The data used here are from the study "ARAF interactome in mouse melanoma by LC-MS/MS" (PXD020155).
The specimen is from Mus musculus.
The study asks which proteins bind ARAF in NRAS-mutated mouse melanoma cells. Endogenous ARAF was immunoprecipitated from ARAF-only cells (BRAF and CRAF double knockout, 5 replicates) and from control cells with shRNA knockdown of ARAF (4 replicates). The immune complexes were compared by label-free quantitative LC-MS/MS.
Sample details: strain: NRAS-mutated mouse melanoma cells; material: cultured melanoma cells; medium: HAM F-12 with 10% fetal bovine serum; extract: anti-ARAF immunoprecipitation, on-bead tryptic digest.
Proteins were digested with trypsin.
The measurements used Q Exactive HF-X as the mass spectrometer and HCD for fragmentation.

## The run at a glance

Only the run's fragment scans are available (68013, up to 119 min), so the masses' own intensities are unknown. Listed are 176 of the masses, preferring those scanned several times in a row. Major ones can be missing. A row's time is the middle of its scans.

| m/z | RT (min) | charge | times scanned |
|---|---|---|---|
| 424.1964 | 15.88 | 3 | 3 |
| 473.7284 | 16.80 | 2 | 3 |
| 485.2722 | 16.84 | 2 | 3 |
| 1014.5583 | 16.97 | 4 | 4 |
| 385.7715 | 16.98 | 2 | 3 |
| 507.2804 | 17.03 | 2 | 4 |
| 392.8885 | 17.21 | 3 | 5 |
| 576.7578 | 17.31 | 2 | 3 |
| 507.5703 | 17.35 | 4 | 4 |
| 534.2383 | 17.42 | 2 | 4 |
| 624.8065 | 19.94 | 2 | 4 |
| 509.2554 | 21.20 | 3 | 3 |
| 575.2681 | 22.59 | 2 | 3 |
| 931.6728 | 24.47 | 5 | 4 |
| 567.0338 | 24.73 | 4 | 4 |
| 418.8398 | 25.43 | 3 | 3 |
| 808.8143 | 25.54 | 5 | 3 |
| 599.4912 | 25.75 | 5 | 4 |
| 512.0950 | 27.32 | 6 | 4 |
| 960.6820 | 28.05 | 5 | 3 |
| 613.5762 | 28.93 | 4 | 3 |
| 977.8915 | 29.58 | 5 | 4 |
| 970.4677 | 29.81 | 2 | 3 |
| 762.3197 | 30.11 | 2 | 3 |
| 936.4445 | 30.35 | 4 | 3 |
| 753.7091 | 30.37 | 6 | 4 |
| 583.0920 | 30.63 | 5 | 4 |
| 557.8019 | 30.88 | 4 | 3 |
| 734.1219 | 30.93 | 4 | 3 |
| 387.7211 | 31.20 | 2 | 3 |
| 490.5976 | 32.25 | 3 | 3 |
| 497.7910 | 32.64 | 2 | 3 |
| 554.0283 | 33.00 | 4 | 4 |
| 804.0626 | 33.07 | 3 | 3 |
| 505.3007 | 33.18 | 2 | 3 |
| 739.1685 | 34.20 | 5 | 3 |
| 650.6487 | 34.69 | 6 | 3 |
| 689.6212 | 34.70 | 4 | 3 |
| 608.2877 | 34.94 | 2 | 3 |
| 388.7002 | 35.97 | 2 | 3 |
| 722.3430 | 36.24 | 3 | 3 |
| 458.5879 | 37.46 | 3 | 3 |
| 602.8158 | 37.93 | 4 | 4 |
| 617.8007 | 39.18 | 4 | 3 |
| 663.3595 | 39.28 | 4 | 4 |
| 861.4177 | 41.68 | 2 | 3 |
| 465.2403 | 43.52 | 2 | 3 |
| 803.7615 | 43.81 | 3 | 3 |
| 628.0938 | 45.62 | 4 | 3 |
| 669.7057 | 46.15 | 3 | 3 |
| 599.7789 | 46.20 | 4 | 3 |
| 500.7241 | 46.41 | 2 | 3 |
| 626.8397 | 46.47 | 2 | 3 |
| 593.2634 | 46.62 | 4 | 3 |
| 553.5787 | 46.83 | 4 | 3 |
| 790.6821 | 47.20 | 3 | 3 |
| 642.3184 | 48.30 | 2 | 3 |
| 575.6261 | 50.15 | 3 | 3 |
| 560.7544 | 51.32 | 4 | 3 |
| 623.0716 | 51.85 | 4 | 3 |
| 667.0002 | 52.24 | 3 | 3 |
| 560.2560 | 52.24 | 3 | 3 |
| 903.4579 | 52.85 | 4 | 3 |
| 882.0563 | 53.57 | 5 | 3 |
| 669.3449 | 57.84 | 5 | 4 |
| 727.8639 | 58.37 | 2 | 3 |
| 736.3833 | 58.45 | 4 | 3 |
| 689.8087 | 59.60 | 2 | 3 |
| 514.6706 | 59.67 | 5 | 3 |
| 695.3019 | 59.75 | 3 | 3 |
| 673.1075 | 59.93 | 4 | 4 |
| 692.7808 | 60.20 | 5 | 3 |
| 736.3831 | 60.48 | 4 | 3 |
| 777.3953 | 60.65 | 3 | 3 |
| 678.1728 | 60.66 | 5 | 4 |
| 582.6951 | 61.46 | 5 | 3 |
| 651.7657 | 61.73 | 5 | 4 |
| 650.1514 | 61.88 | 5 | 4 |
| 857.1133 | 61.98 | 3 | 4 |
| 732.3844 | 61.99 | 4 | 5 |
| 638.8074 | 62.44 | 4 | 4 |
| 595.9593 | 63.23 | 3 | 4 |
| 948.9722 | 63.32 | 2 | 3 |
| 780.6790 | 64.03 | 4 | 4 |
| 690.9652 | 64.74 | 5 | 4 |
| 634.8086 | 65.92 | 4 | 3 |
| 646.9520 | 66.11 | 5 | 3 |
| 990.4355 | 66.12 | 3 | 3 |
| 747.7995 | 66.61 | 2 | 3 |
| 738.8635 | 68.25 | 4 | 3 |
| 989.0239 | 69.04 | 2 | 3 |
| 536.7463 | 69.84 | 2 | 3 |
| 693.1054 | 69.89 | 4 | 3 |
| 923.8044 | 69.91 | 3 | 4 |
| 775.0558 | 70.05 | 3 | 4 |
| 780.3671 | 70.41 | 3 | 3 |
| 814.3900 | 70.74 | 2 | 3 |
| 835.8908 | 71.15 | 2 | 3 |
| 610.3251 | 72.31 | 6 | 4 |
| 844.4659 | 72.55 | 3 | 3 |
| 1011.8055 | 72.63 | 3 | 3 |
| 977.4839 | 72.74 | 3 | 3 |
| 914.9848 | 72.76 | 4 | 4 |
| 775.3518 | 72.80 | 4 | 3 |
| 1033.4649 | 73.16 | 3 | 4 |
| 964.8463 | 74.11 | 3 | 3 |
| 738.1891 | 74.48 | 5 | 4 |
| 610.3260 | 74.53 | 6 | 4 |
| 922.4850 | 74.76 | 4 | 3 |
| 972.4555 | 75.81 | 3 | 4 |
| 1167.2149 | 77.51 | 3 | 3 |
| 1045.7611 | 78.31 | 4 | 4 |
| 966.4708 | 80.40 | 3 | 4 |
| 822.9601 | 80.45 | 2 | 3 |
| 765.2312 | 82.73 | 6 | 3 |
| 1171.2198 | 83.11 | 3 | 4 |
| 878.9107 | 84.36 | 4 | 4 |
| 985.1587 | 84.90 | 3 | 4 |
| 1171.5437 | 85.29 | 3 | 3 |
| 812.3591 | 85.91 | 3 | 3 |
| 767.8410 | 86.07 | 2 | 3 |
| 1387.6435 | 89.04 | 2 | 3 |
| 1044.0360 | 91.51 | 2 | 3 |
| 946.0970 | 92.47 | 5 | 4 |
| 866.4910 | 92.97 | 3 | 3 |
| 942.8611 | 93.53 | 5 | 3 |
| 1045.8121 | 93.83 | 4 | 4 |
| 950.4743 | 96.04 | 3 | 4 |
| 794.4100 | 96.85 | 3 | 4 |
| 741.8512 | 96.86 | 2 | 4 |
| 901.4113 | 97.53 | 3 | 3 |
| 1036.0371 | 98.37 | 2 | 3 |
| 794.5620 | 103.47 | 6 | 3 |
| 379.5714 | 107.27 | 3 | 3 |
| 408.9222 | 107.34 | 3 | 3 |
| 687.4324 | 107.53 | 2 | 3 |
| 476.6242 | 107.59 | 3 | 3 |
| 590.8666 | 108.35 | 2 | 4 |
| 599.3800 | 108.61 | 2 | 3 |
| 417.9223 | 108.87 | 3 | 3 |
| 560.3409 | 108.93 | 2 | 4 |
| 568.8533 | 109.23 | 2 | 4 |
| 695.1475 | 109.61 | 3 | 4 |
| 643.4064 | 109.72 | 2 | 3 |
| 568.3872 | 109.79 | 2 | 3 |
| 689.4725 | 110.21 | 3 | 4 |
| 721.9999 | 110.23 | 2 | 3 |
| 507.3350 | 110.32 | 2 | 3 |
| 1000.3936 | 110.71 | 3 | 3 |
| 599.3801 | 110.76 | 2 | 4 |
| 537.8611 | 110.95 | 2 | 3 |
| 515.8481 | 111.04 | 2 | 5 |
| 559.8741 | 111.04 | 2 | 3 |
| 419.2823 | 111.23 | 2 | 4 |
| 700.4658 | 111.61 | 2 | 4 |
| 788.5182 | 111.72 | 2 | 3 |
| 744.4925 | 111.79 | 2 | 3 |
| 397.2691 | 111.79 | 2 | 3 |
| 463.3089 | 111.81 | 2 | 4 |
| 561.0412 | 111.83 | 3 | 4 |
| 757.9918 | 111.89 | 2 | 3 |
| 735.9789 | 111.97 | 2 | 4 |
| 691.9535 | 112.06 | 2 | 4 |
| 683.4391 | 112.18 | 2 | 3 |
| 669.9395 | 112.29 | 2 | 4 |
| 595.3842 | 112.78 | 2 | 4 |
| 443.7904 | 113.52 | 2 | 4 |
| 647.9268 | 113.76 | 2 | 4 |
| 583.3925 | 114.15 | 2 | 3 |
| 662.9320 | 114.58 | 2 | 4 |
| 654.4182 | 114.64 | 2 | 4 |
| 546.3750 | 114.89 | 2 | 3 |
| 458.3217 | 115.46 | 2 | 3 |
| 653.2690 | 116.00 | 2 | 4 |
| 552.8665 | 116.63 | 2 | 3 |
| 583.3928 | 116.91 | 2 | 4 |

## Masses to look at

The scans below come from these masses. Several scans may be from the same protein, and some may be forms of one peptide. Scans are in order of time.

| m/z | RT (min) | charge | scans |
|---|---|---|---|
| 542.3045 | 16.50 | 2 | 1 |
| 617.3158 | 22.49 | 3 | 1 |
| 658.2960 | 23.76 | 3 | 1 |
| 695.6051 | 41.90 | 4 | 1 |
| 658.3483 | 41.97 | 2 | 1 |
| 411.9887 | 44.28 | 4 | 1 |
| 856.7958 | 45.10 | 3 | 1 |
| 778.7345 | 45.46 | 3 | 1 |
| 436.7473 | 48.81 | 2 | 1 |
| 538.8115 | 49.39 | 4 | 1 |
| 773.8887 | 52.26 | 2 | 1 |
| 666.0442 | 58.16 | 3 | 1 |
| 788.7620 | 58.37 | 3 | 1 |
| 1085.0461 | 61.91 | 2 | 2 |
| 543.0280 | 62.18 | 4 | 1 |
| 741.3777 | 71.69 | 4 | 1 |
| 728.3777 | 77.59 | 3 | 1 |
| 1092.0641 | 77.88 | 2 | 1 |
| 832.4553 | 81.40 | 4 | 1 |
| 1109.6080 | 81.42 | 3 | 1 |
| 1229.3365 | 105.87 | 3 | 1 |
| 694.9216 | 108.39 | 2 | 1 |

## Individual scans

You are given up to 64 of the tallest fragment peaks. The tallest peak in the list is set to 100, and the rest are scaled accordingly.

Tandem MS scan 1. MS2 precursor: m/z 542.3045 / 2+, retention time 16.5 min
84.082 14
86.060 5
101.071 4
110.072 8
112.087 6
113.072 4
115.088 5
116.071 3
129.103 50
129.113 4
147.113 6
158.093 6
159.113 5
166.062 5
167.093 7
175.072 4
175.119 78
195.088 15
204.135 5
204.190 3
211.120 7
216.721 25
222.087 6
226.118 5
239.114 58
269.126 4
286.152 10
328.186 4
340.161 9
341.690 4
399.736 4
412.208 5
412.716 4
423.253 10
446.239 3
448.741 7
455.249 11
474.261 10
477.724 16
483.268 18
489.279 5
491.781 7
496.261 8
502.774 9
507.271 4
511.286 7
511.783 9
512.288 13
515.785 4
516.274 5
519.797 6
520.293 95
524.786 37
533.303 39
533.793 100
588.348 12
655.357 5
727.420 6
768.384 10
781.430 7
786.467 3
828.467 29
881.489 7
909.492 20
ID: THTRVSVQR
Confidence in the match: near certain, 99%
Ion assignments: Q immonium 101.071, H immonium 110.072, R-NH3 immonium 112.087, R immonium 129.113, y1-NH3 158.093, y1 175.119, a2 211.120, b2 239.114, y2-NH3 286.152, b3 340.161, y7^2+ 423.253, b8-H2O^2+ 446.239, b8^2+ 455.249, y8-NH3^2+ 483.268, y4 489.279, y8^2+ 491.781, b4 496.261, parent-H2O^2+ 533.303, parent-NH3^2+ 533.793, y5 588.348, y6-NH3 727.420, b7 781.430, y7-NH3 828.467, b8 909.492

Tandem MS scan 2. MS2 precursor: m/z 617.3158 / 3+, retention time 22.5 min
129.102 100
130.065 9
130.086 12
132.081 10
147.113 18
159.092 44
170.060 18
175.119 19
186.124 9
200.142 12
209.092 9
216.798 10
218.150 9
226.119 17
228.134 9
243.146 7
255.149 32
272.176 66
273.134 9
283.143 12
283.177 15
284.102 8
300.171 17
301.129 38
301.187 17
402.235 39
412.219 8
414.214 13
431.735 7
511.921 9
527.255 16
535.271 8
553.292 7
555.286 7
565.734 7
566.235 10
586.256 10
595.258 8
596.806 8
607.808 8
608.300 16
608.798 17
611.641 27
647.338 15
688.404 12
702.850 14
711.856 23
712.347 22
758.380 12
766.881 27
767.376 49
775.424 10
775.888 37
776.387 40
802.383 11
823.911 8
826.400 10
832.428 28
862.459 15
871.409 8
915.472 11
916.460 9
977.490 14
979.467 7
ID: WLQETSKDSSGTKPASK
Confidence in the match: near certain, 99%
Ion assignments: y1-H2O 129.102, y1-NH3 130.086, y1 147.113, W immonium 159.092, a2 272.176, b2 300.171, y4 402.235, y9^2+ 431.735, y11^2+ 553.292, y16^3+ 555.286, y12^2+ 596.806, parent-NH3^3+ 611.641, y13^2+ 647.338, y7 688.404, y14-H2O^2+ 702.850, y14^2+ 711.856, y15-H2O^2+ 766.881, y15-NH3^2+ 767.376, y8 775.424, y15^2+ 775.888, y15^2+ iso1 776.387, y16-NH3^2+ 823.911, y16^2+ 832.428, y9 862.459, y10 977.490

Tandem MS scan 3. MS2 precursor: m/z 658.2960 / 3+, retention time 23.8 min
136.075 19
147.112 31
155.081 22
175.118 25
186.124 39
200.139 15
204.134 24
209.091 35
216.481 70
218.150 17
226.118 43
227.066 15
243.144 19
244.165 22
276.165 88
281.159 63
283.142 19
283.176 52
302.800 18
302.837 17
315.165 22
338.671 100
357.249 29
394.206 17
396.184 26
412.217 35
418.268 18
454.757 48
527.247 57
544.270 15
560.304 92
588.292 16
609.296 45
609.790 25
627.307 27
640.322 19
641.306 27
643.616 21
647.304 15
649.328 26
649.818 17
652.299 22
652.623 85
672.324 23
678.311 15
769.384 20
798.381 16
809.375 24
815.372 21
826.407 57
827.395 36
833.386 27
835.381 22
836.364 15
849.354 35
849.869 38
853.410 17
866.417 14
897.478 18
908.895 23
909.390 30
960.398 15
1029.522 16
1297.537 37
ID: RGPNYTSGYGEDDRETR
Confidence in the match: near certain, 99%
Ion assignments: Y immonium 136.075, y1 175.118, y2 276.165, y4^2+ 281.159, y5^2+ 338.671, y6^2+ 396.184, b5 588.292, parent-NH3^3+ 652.623, b8-H2O 815.372, b8 833.386, b15^2+ 849.354, y16^2+ 908.895, y16^2+ iso1 909.390, y8-NH3 960.398, b12 1297.537

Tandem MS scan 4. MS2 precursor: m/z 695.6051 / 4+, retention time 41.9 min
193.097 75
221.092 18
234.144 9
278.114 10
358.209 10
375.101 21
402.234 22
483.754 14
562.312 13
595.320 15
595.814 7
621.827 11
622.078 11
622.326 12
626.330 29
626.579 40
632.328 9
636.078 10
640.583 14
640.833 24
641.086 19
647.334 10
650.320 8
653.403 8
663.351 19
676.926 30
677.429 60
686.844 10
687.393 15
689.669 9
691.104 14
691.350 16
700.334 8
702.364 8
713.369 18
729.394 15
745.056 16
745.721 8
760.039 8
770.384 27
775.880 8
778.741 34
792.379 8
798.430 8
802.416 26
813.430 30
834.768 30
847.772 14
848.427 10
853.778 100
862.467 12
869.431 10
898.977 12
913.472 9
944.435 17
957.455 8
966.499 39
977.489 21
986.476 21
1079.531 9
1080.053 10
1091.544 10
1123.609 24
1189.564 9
Compared with scan 2, the neutral mass is about 929.47 Da heavier. The peaks in common include that scan's y4, y9, y10, y13^2+ and y15^2+.
ID: GYGPATQVRWLQETSKDSSGTKPASK
Confidence in the match: very likely, 90%
Ion assignments: a2 193.097, b2 221.092, y2 234.144, b3 278.114, y4 402.234, y23^4+ 626.330, y23^4+ iso1 626.579, y24^4+ 640.583, y24^4+ iso1 640.833, y24^4+ iso2 641.086, y13^2+ 647.334, parent-H2O^4+ 691.104, parent-NH3^4+ 691.350, y19^3+ 702.364, y20^3+ 745.056, y15^2+ 775.880, y21^3+ 778.741, y22^3+ 802.416, y23^3+ 834.768, y24^3+ 853.778, y9 862.467, y10 977.489

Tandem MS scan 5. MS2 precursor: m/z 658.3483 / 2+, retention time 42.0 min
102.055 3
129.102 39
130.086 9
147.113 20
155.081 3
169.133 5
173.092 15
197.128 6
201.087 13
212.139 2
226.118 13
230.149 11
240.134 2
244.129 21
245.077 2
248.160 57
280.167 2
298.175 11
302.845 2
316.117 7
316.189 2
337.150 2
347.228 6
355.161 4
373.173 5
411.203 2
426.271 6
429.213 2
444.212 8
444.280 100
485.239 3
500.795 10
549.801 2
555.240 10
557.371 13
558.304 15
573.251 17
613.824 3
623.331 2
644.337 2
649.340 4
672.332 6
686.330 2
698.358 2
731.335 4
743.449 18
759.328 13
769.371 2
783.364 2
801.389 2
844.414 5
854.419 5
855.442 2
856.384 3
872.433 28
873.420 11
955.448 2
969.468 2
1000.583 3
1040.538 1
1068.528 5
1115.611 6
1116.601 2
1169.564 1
ID: AEDKEWIPVTK
Confidence in the match: near certain, 99%
Ion assignments: E immonium 102.055, y1-H2O 129.102, y1-NH3 130.086, y1 147.113, internal-PV-CO 169.133, a2 173.092, internal-PV 197.128, b2 201.087, y2-H2O 230.149, internal-DK 244.129, internal-ED 245.077, y2 248.160, internal-PVT-H2O 280.167, internal-PVT 298.175, b3 316.117, y3 347.228, internal-EDK-H2O 355.161, internal-EDK 373.173, internal-EWI-H2O 411.203, y4-H2O 426.271, internal-EWI 429.213, b4 444.212, y4 444.280, b8^2+ 485.239, y8^2+ 500.795, y9-NH3^2+ 549.801, b5-H2O 555.240, y5 557.371, y9^2+ 558.304, b5 573.251, y10-H2O^2+ 613.824, parent-H2O^2+ 649.340, a6 731.335, y6 743.449, b6 759.328, b8 969.468, y8 1000.583, a9 1040.538, b9 1068.528, y9 1115.611, b10 1169.564

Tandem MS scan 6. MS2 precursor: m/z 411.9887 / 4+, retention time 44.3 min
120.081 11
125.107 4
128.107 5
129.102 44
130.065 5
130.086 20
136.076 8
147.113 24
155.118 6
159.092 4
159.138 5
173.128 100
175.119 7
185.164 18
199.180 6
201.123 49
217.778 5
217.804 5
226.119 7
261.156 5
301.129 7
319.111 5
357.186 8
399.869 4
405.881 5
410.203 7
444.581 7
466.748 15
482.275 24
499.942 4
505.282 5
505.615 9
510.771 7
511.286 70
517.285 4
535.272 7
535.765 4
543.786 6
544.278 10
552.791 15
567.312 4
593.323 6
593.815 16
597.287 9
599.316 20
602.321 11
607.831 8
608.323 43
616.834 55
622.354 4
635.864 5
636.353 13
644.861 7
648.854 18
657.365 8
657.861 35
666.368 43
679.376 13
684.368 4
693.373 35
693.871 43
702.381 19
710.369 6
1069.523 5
ID: LSIVPVRRGYWGNK
Confidence in the match: very likely, 90%
Ion assignments: y1-H2O 129.102, y1-NH3 130.086, Y immonium 136.076, y1 147.113, W immonium 159.092, a2 173.128, b2 201.123, y2 261.156, y11^3+ 444.581, y12^3+ 482.275, y13^3+ 511.286, y10-NH3^2+ 608.323, y10^2+ 616.834, y11-NH3^2+ 657.861, y11^2+ 666.368

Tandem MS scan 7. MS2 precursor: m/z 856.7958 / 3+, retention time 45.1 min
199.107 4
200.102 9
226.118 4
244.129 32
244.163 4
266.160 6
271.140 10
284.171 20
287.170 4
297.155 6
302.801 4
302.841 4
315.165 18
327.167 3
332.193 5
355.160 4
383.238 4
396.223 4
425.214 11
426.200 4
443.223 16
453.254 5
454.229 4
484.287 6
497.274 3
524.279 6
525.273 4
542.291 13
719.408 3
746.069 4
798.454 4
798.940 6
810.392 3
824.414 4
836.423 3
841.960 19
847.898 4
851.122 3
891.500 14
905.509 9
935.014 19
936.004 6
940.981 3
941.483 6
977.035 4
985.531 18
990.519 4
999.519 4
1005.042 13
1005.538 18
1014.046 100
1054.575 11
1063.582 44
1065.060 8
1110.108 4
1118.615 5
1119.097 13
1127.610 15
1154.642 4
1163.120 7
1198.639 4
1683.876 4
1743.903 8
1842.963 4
ID: TAAAQVGTSVSSAANTSTRPIITVHK
Confidence in the match: near certain, 99%
Ion assignments: internal-AQ 200.102, b3-H2O 226.118, b3 244.129, y2-H2O 266.160, internal-AAQ 271.140, y2 284.171, a4 287.170, b4-H2O 297.155, b4 315.165, y3 383.238, b5-H2O 425.214, b5-NH3 426.200, b5 443.223, y4 484.287, b6-H2O 524.279, b6-NH3 525.273, b6 542.291, y13^2+ 719.408, y15^2+ 798.454, y16^2+ 841.960, parent-NH3^3+ 851.122, y17^2+ 891.500, y18^2+ 935.014, y19-NH3^2+ 977.035, y19^2+ 985.531, y20-H2O^2+ 1005.042, y20-NH3^2+ 1005.538, y20^2+ 1014.046, y21-H2O^2+ 1054.575, y21^2+ 1063.582, y22-H2O^2+ 1118.615, y22-NH3^2+ 1119.097, y22^2+ 1127.610, y23^2+ 1163.120, y24^2+ 1198.639

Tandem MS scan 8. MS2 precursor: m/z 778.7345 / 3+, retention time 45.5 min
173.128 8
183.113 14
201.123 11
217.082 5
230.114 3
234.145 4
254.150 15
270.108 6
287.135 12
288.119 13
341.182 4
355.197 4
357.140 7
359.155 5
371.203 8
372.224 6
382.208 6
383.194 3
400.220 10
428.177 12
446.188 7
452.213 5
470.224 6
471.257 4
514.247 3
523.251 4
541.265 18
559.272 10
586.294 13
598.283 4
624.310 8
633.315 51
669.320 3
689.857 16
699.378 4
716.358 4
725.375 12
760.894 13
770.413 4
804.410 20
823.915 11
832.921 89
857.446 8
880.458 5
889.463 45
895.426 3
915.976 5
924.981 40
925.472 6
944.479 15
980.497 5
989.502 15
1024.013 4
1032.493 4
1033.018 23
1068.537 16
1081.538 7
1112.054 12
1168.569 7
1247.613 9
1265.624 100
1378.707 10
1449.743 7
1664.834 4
ID: DQILSEKAALVQRDSVM[Oxidation]HQK with a sodium ion in place of a proton (+21.982 Da); the site is not settled
Confidence in the match: toss-up, 40%
Ion assignments: y4-H2O 541.265, y4 559.272, y10-H2O^2+ 624.310, y10^2+ 633.315, b6-NH3 669.320, y11^2+ 689.857, y12^2+ 725.375, y13^2+ 760.894, y15-H2O^2+ 880.458, y15^2+ 889.463, y10-H2O 1247.613, y10 1265.624, y11 1378.707, y12 1449.743

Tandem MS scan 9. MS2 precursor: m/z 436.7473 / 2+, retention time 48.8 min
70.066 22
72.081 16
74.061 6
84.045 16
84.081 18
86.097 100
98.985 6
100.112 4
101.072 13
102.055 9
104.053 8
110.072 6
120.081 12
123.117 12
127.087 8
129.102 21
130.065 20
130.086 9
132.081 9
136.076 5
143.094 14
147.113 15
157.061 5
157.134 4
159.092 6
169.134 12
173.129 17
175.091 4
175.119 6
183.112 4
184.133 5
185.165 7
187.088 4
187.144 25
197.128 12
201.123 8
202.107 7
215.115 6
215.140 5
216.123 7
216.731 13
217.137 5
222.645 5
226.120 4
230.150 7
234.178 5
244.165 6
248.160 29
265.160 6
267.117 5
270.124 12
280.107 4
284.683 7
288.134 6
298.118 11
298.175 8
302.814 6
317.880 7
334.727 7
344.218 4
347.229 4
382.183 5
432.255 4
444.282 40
Relative to scan 5, this peptide measures about 443.20 Da lighter. The peaks in common include scan 5's y1, y2, y3 and y4.
ID: EWIPVTK
Confidence in the match: very likely, 95%
Ion assignments: P immonium 70.066, V immonium 72.081, T immonium 74.061, E-H2O immonium 84.045, K-NH3 immonium 84.081, L/I immonium 86.097, a1 102.055, y1-H2O 129.102, y1-NH3 130.086, y1 147.113, W immonium 159.092, y4^2+ 222.645, y2-H2O 230.150, y2 248.160, a2 288.134, b2-H2O 298.118, internal-PVT 298.175, y3 347.229, y4 444.282

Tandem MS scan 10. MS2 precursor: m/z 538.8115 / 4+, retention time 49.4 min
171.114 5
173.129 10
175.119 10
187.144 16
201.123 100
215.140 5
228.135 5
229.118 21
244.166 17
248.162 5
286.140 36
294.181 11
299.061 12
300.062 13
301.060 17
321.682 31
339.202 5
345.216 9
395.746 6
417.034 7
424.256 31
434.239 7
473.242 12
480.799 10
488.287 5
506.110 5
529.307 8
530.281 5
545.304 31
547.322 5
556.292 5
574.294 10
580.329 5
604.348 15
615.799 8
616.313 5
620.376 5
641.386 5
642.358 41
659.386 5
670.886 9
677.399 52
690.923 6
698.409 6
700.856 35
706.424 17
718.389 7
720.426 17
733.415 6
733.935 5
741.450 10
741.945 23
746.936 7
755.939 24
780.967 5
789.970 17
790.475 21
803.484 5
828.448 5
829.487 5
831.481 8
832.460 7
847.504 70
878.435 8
ID: RTTNTPTVVRITVAPGALER
Confidence in the match: near certain, 99%
Ion assignments: y1 175.119, y6^2+ 321.682, internal-PGAL 339.202, b4 473.242, y4 488.287, y5 545.304, b5 574.294, y12^2+ 641.386, y6 642.358, b12^2+ 670.886, y13^2+ 690.923, b13^2+ 720.426, y14^2+ 741.450, b14-H2O^2+ 746.936, b14^2+ 755.939, y15-H2O^2+ 780.967, y15^2+ 789.970, y15^2+ iso1 790.475, y16-H2O^2+ 831.481

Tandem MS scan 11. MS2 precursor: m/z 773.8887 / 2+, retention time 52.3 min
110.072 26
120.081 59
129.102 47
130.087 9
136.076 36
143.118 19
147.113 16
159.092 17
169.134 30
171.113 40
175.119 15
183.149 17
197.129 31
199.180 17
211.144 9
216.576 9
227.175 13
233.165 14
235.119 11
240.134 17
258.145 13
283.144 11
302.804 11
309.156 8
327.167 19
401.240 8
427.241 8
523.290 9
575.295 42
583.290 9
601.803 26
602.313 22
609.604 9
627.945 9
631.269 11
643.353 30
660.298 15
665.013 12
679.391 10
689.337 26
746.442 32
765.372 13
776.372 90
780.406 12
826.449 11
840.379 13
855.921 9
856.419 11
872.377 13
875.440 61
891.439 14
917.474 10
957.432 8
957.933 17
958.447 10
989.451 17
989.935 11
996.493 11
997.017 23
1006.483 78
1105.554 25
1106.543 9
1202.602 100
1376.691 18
ID: VASSPVMVSNPATRM
Confidence in the match: near certain, 99%
Ion assignments: a2 143.118, internal-PV-CO 169.134, b2 171.113, internal-PV 197.129, b3-H2O 240.134, b3 258.145, b4-H2O 327.167, internal-PVMV 427.241, b6-H2O 523.290, y5 575.295, y11^2+ 601.803, y6 689.337, parent-NH3^2+ 765.372, y7 776.372, y8 875.440, y9-NH3 989.451, y9 1006.483, y10 1105.554, y11 1202.602

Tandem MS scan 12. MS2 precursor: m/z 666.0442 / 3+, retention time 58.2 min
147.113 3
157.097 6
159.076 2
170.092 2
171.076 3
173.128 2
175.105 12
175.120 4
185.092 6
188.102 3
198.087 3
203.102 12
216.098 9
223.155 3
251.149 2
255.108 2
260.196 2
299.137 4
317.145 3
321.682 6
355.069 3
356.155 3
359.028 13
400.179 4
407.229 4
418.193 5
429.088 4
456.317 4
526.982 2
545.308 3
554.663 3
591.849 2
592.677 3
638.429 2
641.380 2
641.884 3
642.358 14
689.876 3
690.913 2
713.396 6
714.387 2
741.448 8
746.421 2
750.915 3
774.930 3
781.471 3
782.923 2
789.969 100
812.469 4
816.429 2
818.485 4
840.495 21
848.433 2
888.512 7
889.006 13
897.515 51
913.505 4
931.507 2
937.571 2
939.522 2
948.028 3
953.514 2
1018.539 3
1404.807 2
Compared with scan 10, the neutral mass is about 156.11 Da lighter. Recurring here: that scan's y1, y5, y6, y6^2+, y12^2+, y13^2+, y14^2+ and y15^2+. Moved by the same mass: scan 10's b4 to 317.145 (b3 here), b5 to 418.193 (b4 here).
ID: TTNTPTVVRITVAPGALER
Confidence in the match: near certain, 99%
Ion assignments: a2 175.105, y1 175.120, b2-H2O 185.092, internal-TN-CO 188.102, internal-TN-H2O 198.087, b2 203.102, internal-TN 216.098, b3-H2O 299.137, b3 317.145, y6^2+ 321.682, b4-H2O 400.179, b4 418.193, y5 545.308, y11^2+ 591.849, y12^2+ 641.380, y12^2+ iso1 641.884, y6 642.358, y13^2+ 690.913, y7 713.396, y14^2+ 741.448, b15-NH3^2+ 746.421, y15-NH3^2+ 781.471, y15^2+ 789.969, y8 812.469, y16^2+ 840.495, y17-H2O^2+ 888.512, y17-NH3^2+ 889.006, y17^2+ 897.515, y9 913.505, y18-NH3^2+ 939.522, y18^2+ 948.028, b9-NH3 953.514

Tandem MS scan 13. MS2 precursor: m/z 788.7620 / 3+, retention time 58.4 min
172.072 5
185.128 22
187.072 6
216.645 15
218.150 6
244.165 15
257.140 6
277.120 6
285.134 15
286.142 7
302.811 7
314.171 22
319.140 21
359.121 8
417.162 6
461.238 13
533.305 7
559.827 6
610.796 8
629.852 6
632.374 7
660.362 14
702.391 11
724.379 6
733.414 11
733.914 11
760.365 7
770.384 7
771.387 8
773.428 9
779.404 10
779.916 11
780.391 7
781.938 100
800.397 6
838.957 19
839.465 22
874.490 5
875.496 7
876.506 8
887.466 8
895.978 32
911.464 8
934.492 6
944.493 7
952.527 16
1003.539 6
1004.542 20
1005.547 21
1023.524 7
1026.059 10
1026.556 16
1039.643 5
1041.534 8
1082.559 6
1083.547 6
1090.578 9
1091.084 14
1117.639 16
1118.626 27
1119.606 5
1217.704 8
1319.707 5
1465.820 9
ID: AIEFLNNPPEEAPRKPGIFPK
Confidence in the match: very likely, 90%
Ion assignments: b2 185.128, y2 244.165, b3 314.171, b4 461.238, y13^2+ 733.414, y13^2+ iso1 733.914, y14-NH3^2+ 773.428, y14^2+ 781.938, y15^2+ 838.957, y15^2+ iso1 839.465, y16-NH3^2+ 887.466, y16^2+ 895.978, y17^2+ 952.527, y18^2+ 1026.059, y18^2+ iso1 1026.556, y9 1039.643, y19^2+ 1090.578, y19^2+ iso1 1091.084, y13 1465.820
Further peaks fit a co-eluting peptide: GDGEVLEEIVTKER, 2+, precursor 787.41. Ions: b4 359.121, y4 533.305, y5 632.374, y8 1003.539

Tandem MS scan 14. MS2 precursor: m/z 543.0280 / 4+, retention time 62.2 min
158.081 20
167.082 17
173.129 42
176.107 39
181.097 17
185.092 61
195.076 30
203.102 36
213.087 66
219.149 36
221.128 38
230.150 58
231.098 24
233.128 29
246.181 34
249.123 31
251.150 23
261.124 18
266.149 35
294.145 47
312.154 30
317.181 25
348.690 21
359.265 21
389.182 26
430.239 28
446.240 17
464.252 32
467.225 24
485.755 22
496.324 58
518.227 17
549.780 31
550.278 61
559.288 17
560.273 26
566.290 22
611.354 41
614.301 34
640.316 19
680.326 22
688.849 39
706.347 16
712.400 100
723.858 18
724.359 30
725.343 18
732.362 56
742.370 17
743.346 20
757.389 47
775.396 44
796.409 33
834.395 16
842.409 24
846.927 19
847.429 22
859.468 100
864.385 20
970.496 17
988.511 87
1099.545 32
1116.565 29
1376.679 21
ID: ETVFTKSPYQEFTDHLVK
Confidence in the match: near certain, 99%
Ion assignments: internal-SP-H2O 167.082, internal-SP 185.092, a2 203.102, b2-H2O 213.087, internal-FT-CO 221.128, internal-TK 230.150, b2 231.098, internal-PY-CO 233.128, y2 246.181, internal-FT 249.123, internal-HL 251.150, internal-PY 261.124, b3-H2O 312.154, internal-TKS 317.181, y3 359.265, internal-PYQ 389.182, y7^2+ 430.239, internal-FTKS 464.252, internal-TDHL 467.225, y8-H2O^2+ 485.755, y4 496.324, internal-PYQE 518.227, y9-H2O^2+ 549.780, y9-NH3^2+ 550.278, b5-H2O 560.273, y5 611.354, y10^2+ 640.316, y11-NH3^2+ 680.326, y11^2+ 688.849, y6 712.400, y12-NH3^2+ 723.858, y12-NH3^2+ iso1 724.359, y12^2+ 732.362, b7-H2O 775.396, y13^2+ 796.409, y14^2+ 846.927, y14^2+ iso1 847.429, y7 859.468, y8-H2O 970.496, y8 988.511, y9-NH3 1099.545, y9 1116.565, y11 1376.679

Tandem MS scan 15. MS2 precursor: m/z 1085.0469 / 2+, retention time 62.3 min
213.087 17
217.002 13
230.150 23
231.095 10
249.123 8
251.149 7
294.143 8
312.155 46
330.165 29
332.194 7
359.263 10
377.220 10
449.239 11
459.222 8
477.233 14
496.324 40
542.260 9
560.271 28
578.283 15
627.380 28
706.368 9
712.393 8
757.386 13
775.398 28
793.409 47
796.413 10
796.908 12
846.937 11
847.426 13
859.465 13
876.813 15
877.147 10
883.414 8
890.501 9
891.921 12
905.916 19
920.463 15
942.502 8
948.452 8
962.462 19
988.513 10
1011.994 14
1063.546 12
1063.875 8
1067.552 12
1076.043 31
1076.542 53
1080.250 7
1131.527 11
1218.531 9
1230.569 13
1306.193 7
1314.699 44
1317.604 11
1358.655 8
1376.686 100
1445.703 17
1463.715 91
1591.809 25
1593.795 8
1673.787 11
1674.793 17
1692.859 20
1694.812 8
The same neutral mass as scan 14, at another charge and at about the same time. The peaks in common include scan 14's y3, y4, y6, y7, y8, y11, y13^2+ and y14^2+.
ID: ETVFTKSPYQEFTDHLVK
Confidence in the match: near certain, 99%
Ion assignments: b2-H2O 213.087, internal-TK 230.150, b2 231.095, internal-FT 249.123, internal-HL 251.149, b3-H2O 312.155, b3 330.165, y3 359.263, internal-FTK 377.220, a4 449.239, b4-H2O 459.222, b4 477.233, y4 496.324, b5-H2O 560.271, b5 578.283, b6 706.368, y6 712.393, b7-H2O 775.398, b7 793.409, y13^2+ 796.413, y14^2+ 846.937, y7 859.465, b15^2+ 905.916, y15^2+ 920.463, b16^2+ 962.462, y8 988.513, b17^2+ 1011.994, parent-H2O^2+ 1076.043, parent-NH3^2+ 1076.542, y11-H2O 1358.655, y11 1376.686, y12-H2O 1445.703, y12 1463.715, y13 1591.809, b14 1673.787, b14 iso1 1674.793, y14 1692.859

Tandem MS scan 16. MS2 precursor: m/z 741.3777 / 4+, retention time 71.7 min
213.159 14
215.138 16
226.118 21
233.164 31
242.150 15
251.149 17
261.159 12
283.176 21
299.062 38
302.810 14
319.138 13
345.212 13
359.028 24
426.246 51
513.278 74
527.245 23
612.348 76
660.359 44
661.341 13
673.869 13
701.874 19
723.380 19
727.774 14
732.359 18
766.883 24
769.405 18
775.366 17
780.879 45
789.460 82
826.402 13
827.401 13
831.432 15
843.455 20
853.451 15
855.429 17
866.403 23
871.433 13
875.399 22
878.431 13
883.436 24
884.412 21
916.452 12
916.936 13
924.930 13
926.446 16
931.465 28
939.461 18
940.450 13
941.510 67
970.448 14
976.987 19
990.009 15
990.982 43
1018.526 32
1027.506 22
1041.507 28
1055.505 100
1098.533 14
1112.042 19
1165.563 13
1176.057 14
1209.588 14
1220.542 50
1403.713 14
ID: no confident match

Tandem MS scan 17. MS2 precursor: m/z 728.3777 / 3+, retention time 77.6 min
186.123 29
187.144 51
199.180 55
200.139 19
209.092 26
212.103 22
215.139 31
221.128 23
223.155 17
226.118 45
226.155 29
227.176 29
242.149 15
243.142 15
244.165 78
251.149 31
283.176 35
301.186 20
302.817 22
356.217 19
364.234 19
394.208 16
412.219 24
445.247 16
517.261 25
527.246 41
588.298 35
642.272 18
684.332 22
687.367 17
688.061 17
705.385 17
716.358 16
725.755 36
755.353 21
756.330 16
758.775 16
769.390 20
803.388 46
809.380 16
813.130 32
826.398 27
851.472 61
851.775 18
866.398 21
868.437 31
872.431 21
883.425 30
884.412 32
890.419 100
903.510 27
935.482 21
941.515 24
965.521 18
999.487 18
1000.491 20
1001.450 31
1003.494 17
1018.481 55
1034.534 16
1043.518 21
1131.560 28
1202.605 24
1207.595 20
ID: IIEYSVYLAIQSSQASGEPK
Confidence in the match: near certain, 98%
Ion assignments: a2 199.180, y2-H2O 226.155, b2 227.176, y2 244.165, b3 356.217, y4-H2O 412.219, y5 517.261, y6 588.298, b6-H2O 687.367, b6 705.385, y7 716.358, y8 803.388, b7 868.437, y9 890.419, y10-NH3 1001.450, y10 1018.481, y11 1131.560, y12 1202.605

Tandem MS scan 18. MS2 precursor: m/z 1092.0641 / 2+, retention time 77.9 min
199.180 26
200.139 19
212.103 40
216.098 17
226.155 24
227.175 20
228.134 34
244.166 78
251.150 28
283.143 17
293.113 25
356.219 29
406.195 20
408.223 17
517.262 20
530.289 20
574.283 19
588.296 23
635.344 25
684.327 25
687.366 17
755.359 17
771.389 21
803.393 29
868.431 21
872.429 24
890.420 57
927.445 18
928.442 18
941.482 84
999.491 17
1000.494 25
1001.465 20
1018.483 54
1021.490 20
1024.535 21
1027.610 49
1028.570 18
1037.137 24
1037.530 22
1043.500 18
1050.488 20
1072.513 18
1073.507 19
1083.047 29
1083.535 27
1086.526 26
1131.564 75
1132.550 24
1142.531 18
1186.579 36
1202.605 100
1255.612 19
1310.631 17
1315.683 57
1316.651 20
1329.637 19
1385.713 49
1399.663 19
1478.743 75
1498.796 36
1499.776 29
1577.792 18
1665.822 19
Same neutral mass as scan 17, in a different charge state and at about the same time. The peaks in common include that scan's y2, y5, y6, y8, y9, y10, y11 and y12.
ID: IIEYSVYLAIQSSQASGEPK
Confidence in the match: near certain, 99%
Ion assignments: a2 199.180, internal-QS 216.098, y2-H2O 226.155, b2 227.175, y2 244.166, internal-EY 293.113, b3 356.219, internal-IEY 406.195, y5 517.262, y6 588.296, b6-H2O 687.366, y8 803.393, y9 890.420, y10-NH3 1001.465, y10 1018.483, parent-H2O^2+ 1083.047, y11 1131.564, y12 1202.605, y13 1315.683, y14 1478.743

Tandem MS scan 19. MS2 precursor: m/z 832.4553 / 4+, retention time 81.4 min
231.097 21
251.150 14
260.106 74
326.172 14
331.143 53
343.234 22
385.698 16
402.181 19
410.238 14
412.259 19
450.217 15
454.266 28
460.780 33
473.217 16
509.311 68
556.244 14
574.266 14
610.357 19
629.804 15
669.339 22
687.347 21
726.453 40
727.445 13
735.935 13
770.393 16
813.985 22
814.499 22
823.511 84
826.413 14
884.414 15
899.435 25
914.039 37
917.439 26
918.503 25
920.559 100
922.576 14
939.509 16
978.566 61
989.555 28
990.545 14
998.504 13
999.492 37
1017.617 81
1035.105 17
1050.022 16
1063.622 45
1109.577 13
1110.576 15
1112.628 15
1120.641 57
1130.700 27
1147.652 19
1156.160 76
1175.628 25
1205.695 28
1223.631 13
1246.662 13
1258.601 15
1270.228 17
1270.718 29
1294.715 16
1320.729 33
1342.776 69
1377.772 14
ID: MQAAATLTEVANGIESLGVKPDLPPPPSKAPVK
Confidence in the match: near certain, 99%
Ion assignments: internal-TE 231.097, b2 260.106, internal-PDL 326.172, b3 331.143, y3 343.234, b4 402.181, internal-PPSK 410.238, y8^2+ 412.259, internal-KPDL 454.266, y9^2+ 460.780, b5 473.217, y10^2+ 509.311, b6-H2O 556.244, b6 574.266, b7-H2O 669.339, b7 687.347, y7 726.453, y14^2+ 735.935, b8-H2O 770.393, y16^2+ 813.985, y8 823.511, b9-H2O 899.435, y18^2+ 914.039, b9 917.439, y27^3+ 918.503, y9 920.559, y19^2+ 978.566, b10-H2O 998.504, b10-NH3 999.492, y10 1017.617, y20^2+ 1035.105, y21^2+ 1063.622, y22^2+ 1120.641, y11 1130.700, y23-NH3^2+ 1147.652, y23^2+ 1156.160, y24^2+ 1205.695, b13 1258.601, y25^2+ 1270.228, y26^2+ 1320.729, y13 1342.776

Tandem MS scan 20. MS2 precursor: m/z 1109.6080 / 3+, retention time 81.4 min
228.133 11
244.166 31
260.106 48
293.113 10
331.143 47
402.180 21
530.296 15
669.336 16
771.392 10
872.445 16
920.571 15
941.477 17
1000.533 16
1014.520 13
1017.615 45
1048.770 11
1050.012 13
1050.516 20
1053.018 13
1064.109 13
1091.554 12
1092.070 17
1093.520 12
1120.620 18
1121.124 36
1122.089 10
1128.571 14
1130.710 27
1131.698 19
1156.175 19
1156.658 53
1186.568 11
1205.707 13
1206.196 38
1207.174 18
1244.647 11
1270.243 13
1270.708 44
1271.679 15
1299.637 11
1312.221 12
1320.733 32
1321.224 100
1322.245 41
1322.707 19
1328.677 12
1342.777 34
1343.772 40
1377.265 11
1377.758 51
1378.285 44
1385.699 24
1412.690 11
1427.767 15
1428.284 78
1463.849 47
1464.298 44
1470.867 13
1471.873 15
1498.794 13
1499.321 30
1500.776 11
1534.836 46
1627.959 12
The same neutral mass as scan 19, in a different charge state and at about the same time. Recurring here: that scan's y9, y10, y11, y13, y22^2+, y23^2+, y24^2+ and y26^2+.
ID: MQAAATLTEVANGIESLGVKPDLPPPPSKAPVK
Confidence in the match: very likely, 90%
Ion assignments: b2 260.106, b3 331.143, b4 402.180, b7-H2O 669.336, y9 920.571, y10 1017.615, y22^2+ 1120.620, y22^2+ iso1 1121.124, y11 1130.710, y23^2+ 1156.175, y24^2+ 1205.707, y26-NH3^2+ 1312.221, y26^2+ 1320.733, y13 1342.777, y13 iso1 1343.772, y27^2+ 1377.265, y14 1470.867, y14 iso1 1471.873

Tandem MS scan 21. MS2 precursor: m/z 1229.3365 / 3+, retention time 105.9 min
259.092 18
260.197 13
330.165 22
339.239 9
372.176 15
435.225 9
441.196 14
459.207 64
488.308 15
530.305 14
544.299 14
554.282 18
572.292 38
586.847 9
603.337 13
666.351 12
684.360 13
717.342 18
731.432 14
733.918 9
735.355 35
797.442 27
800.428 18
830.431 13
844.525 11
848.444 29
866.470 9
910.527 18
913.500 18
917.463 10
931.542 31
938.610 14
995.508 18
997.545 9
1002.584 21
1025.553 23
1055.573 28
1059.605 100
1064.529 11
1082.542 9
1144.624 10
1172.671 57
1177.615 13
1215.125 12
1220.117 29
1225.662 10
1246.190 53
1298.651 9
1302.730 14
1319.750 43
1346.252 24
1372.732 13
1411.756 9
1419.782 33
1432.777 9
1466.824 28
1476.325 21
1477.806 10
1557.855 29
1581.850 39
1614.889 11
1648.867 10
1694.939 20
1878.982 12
ID: SLEEIYLFSLPIKESEIIDFFLGASLKDEVLK
Confidence in the match: near certain, 99%
Ion assignments: internal-EE 259.092, y2 260.197, b3 330.165, internal-PIK 339.239, internal-LEE 372.176, b4-H2O 441.196, b4 459.207, y4 488.308, y10^2+ 530.305, a5 544.299, b5-H2O 554.282, b5 572.292, y11^2+ 586.847, y5 603.337, internal-PIKESE 684.360, b6-H2O 717.342, y6 731.432, y13^2+ 733.918, b6 735.355, b7-H2O 830.431, b7 848.444, b15-H2O^2+ 866.470, y8 931.542, b8 995.508, y9 1002.584, y10 1059.605, b9-H2O 1064.529, b9 1082.542, b10-H2O 1177.615, y22^2+ 1246.190, y23^2+ 1302.730, y12 1319.750, y24^2+ 1346.252, y25^2+ 1419.782, y13 1466.824, y26^2+ 1476.325, y27^2+ 1557.855, y14 1581.850, y15 1694.939, b16 1878.982

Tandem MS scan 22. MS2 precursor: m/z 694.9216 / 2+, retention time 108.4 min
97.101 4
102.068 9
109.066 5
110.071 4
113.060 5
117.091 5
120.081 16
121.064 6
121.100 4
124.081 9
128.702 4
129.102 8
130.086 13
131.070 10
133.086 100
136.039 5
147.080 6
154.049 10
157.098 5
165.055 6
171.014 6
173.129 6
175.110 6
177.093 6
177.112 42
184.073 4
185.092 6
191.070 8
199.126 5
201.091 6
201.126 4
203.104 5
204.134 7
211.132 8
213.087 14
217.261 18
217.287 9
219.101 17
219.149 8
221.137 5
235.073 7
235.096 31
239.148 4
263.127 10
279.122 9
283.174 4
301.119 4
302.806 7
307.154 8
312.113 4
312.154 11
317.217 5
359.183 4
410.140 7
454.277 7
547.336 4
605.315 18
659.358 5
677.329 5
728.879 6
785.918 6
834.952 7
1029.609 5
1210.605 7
ID: unassigned

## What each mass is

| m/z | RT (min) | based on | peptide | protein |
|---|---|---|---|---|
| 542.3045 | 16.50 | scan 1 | THTRVSVQR | Rps2 |
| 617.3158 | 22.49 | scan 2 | WLQETSKDSSGTKPASK | Hcfc1 |
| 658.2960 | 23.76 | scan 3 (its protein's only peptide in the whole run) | RGPNYTSGYGEDDRETR | Fxr1 (rests on one peptide) |
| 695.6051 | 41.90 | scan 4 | GYGPATQVRWLQETSKDSSGTKPASK | Hcfc1 |
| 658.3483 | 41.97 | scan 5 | AEDKEWIPVTK | Rps2 |
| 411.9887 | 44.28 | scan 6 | LSIVPVRRGYWGNK | Rps2 |
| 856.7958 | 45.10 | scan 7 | TAAAQVGTSVSSAANTSTRPIITVHK | Hcfc1 |
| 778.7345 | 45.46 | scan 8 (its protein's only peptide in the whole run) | DQILSEKAALVQRDSVM[Oxidation]HQK with a sodium ion in place of a proton (+21.982 Da); the site is not settled (only a guess) | Map1a, if the peptide is right (rests on one peptide) |
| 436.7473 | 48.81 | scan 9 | EWIPVTK | Rps2 |
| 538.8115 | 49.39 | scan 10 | RTTNTPTVVRITVAPGALER | Hcfc1 |
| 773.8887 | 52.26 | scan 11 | VASSPVMVSNPATRM | Hcfc1 |
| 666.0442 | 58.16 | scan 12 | TTNTPTVVRITVAPGALER | Hcfc1 |
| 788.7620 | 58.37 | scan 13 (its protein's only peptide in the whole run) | AIEFLNNPPEEAPRKPGIFPK | Larp7 (rests on one peptide) |
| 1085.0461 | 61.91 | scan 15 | ETVFTKSPYQEFTDHLVK | Rps2 |
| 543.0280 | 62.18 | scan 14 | ETVFTKSPYQEFTDHLVK | Rps2 |
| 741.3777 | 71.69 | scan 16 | not assigned | - |
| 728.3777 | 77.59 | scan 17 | IIEYSVYLAIQSSQASGEPK | Hcfc1 |
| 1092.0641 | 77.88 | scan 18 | IIEYSVYLAIQSSQASGEPK | Hcfc1 |
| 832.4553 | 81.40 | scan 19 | MQAAATLTEVANGIESLGVKPDLPPPPSKAPVK | Hcfc1 |
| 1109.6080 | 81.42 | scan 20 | MQAAATLTEVANGIESLGVKPDLPPPPSKAPVK | Hcfc1 |
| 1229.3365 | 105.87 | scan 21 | SLEEIYLFSLPIKESEIIDFFLGASLKDEVLK | Rps2 |
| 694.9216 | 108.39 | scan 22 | not assigned | - |

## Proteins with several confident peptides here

- Scans 1, 5, 6, 9, 14, 15 and 21: 6 peptides of Small ribosomal subunit protein uS5 (Rps2, P25444). These scans cover residues 55-65, 77-108, 160-173 and 258-284 of its 293 residues.
- Scans 2, 4, 7, 10, 11, 12, 17, 18, 19 and 20: 8 peptides of Host cell factor 1 (Hcfc1, Q61191). These scans cover residues 595-609, 612-637, 1137-1156, 1785-1817, 1930-1949 and 2000-2025 of its 2045 residues.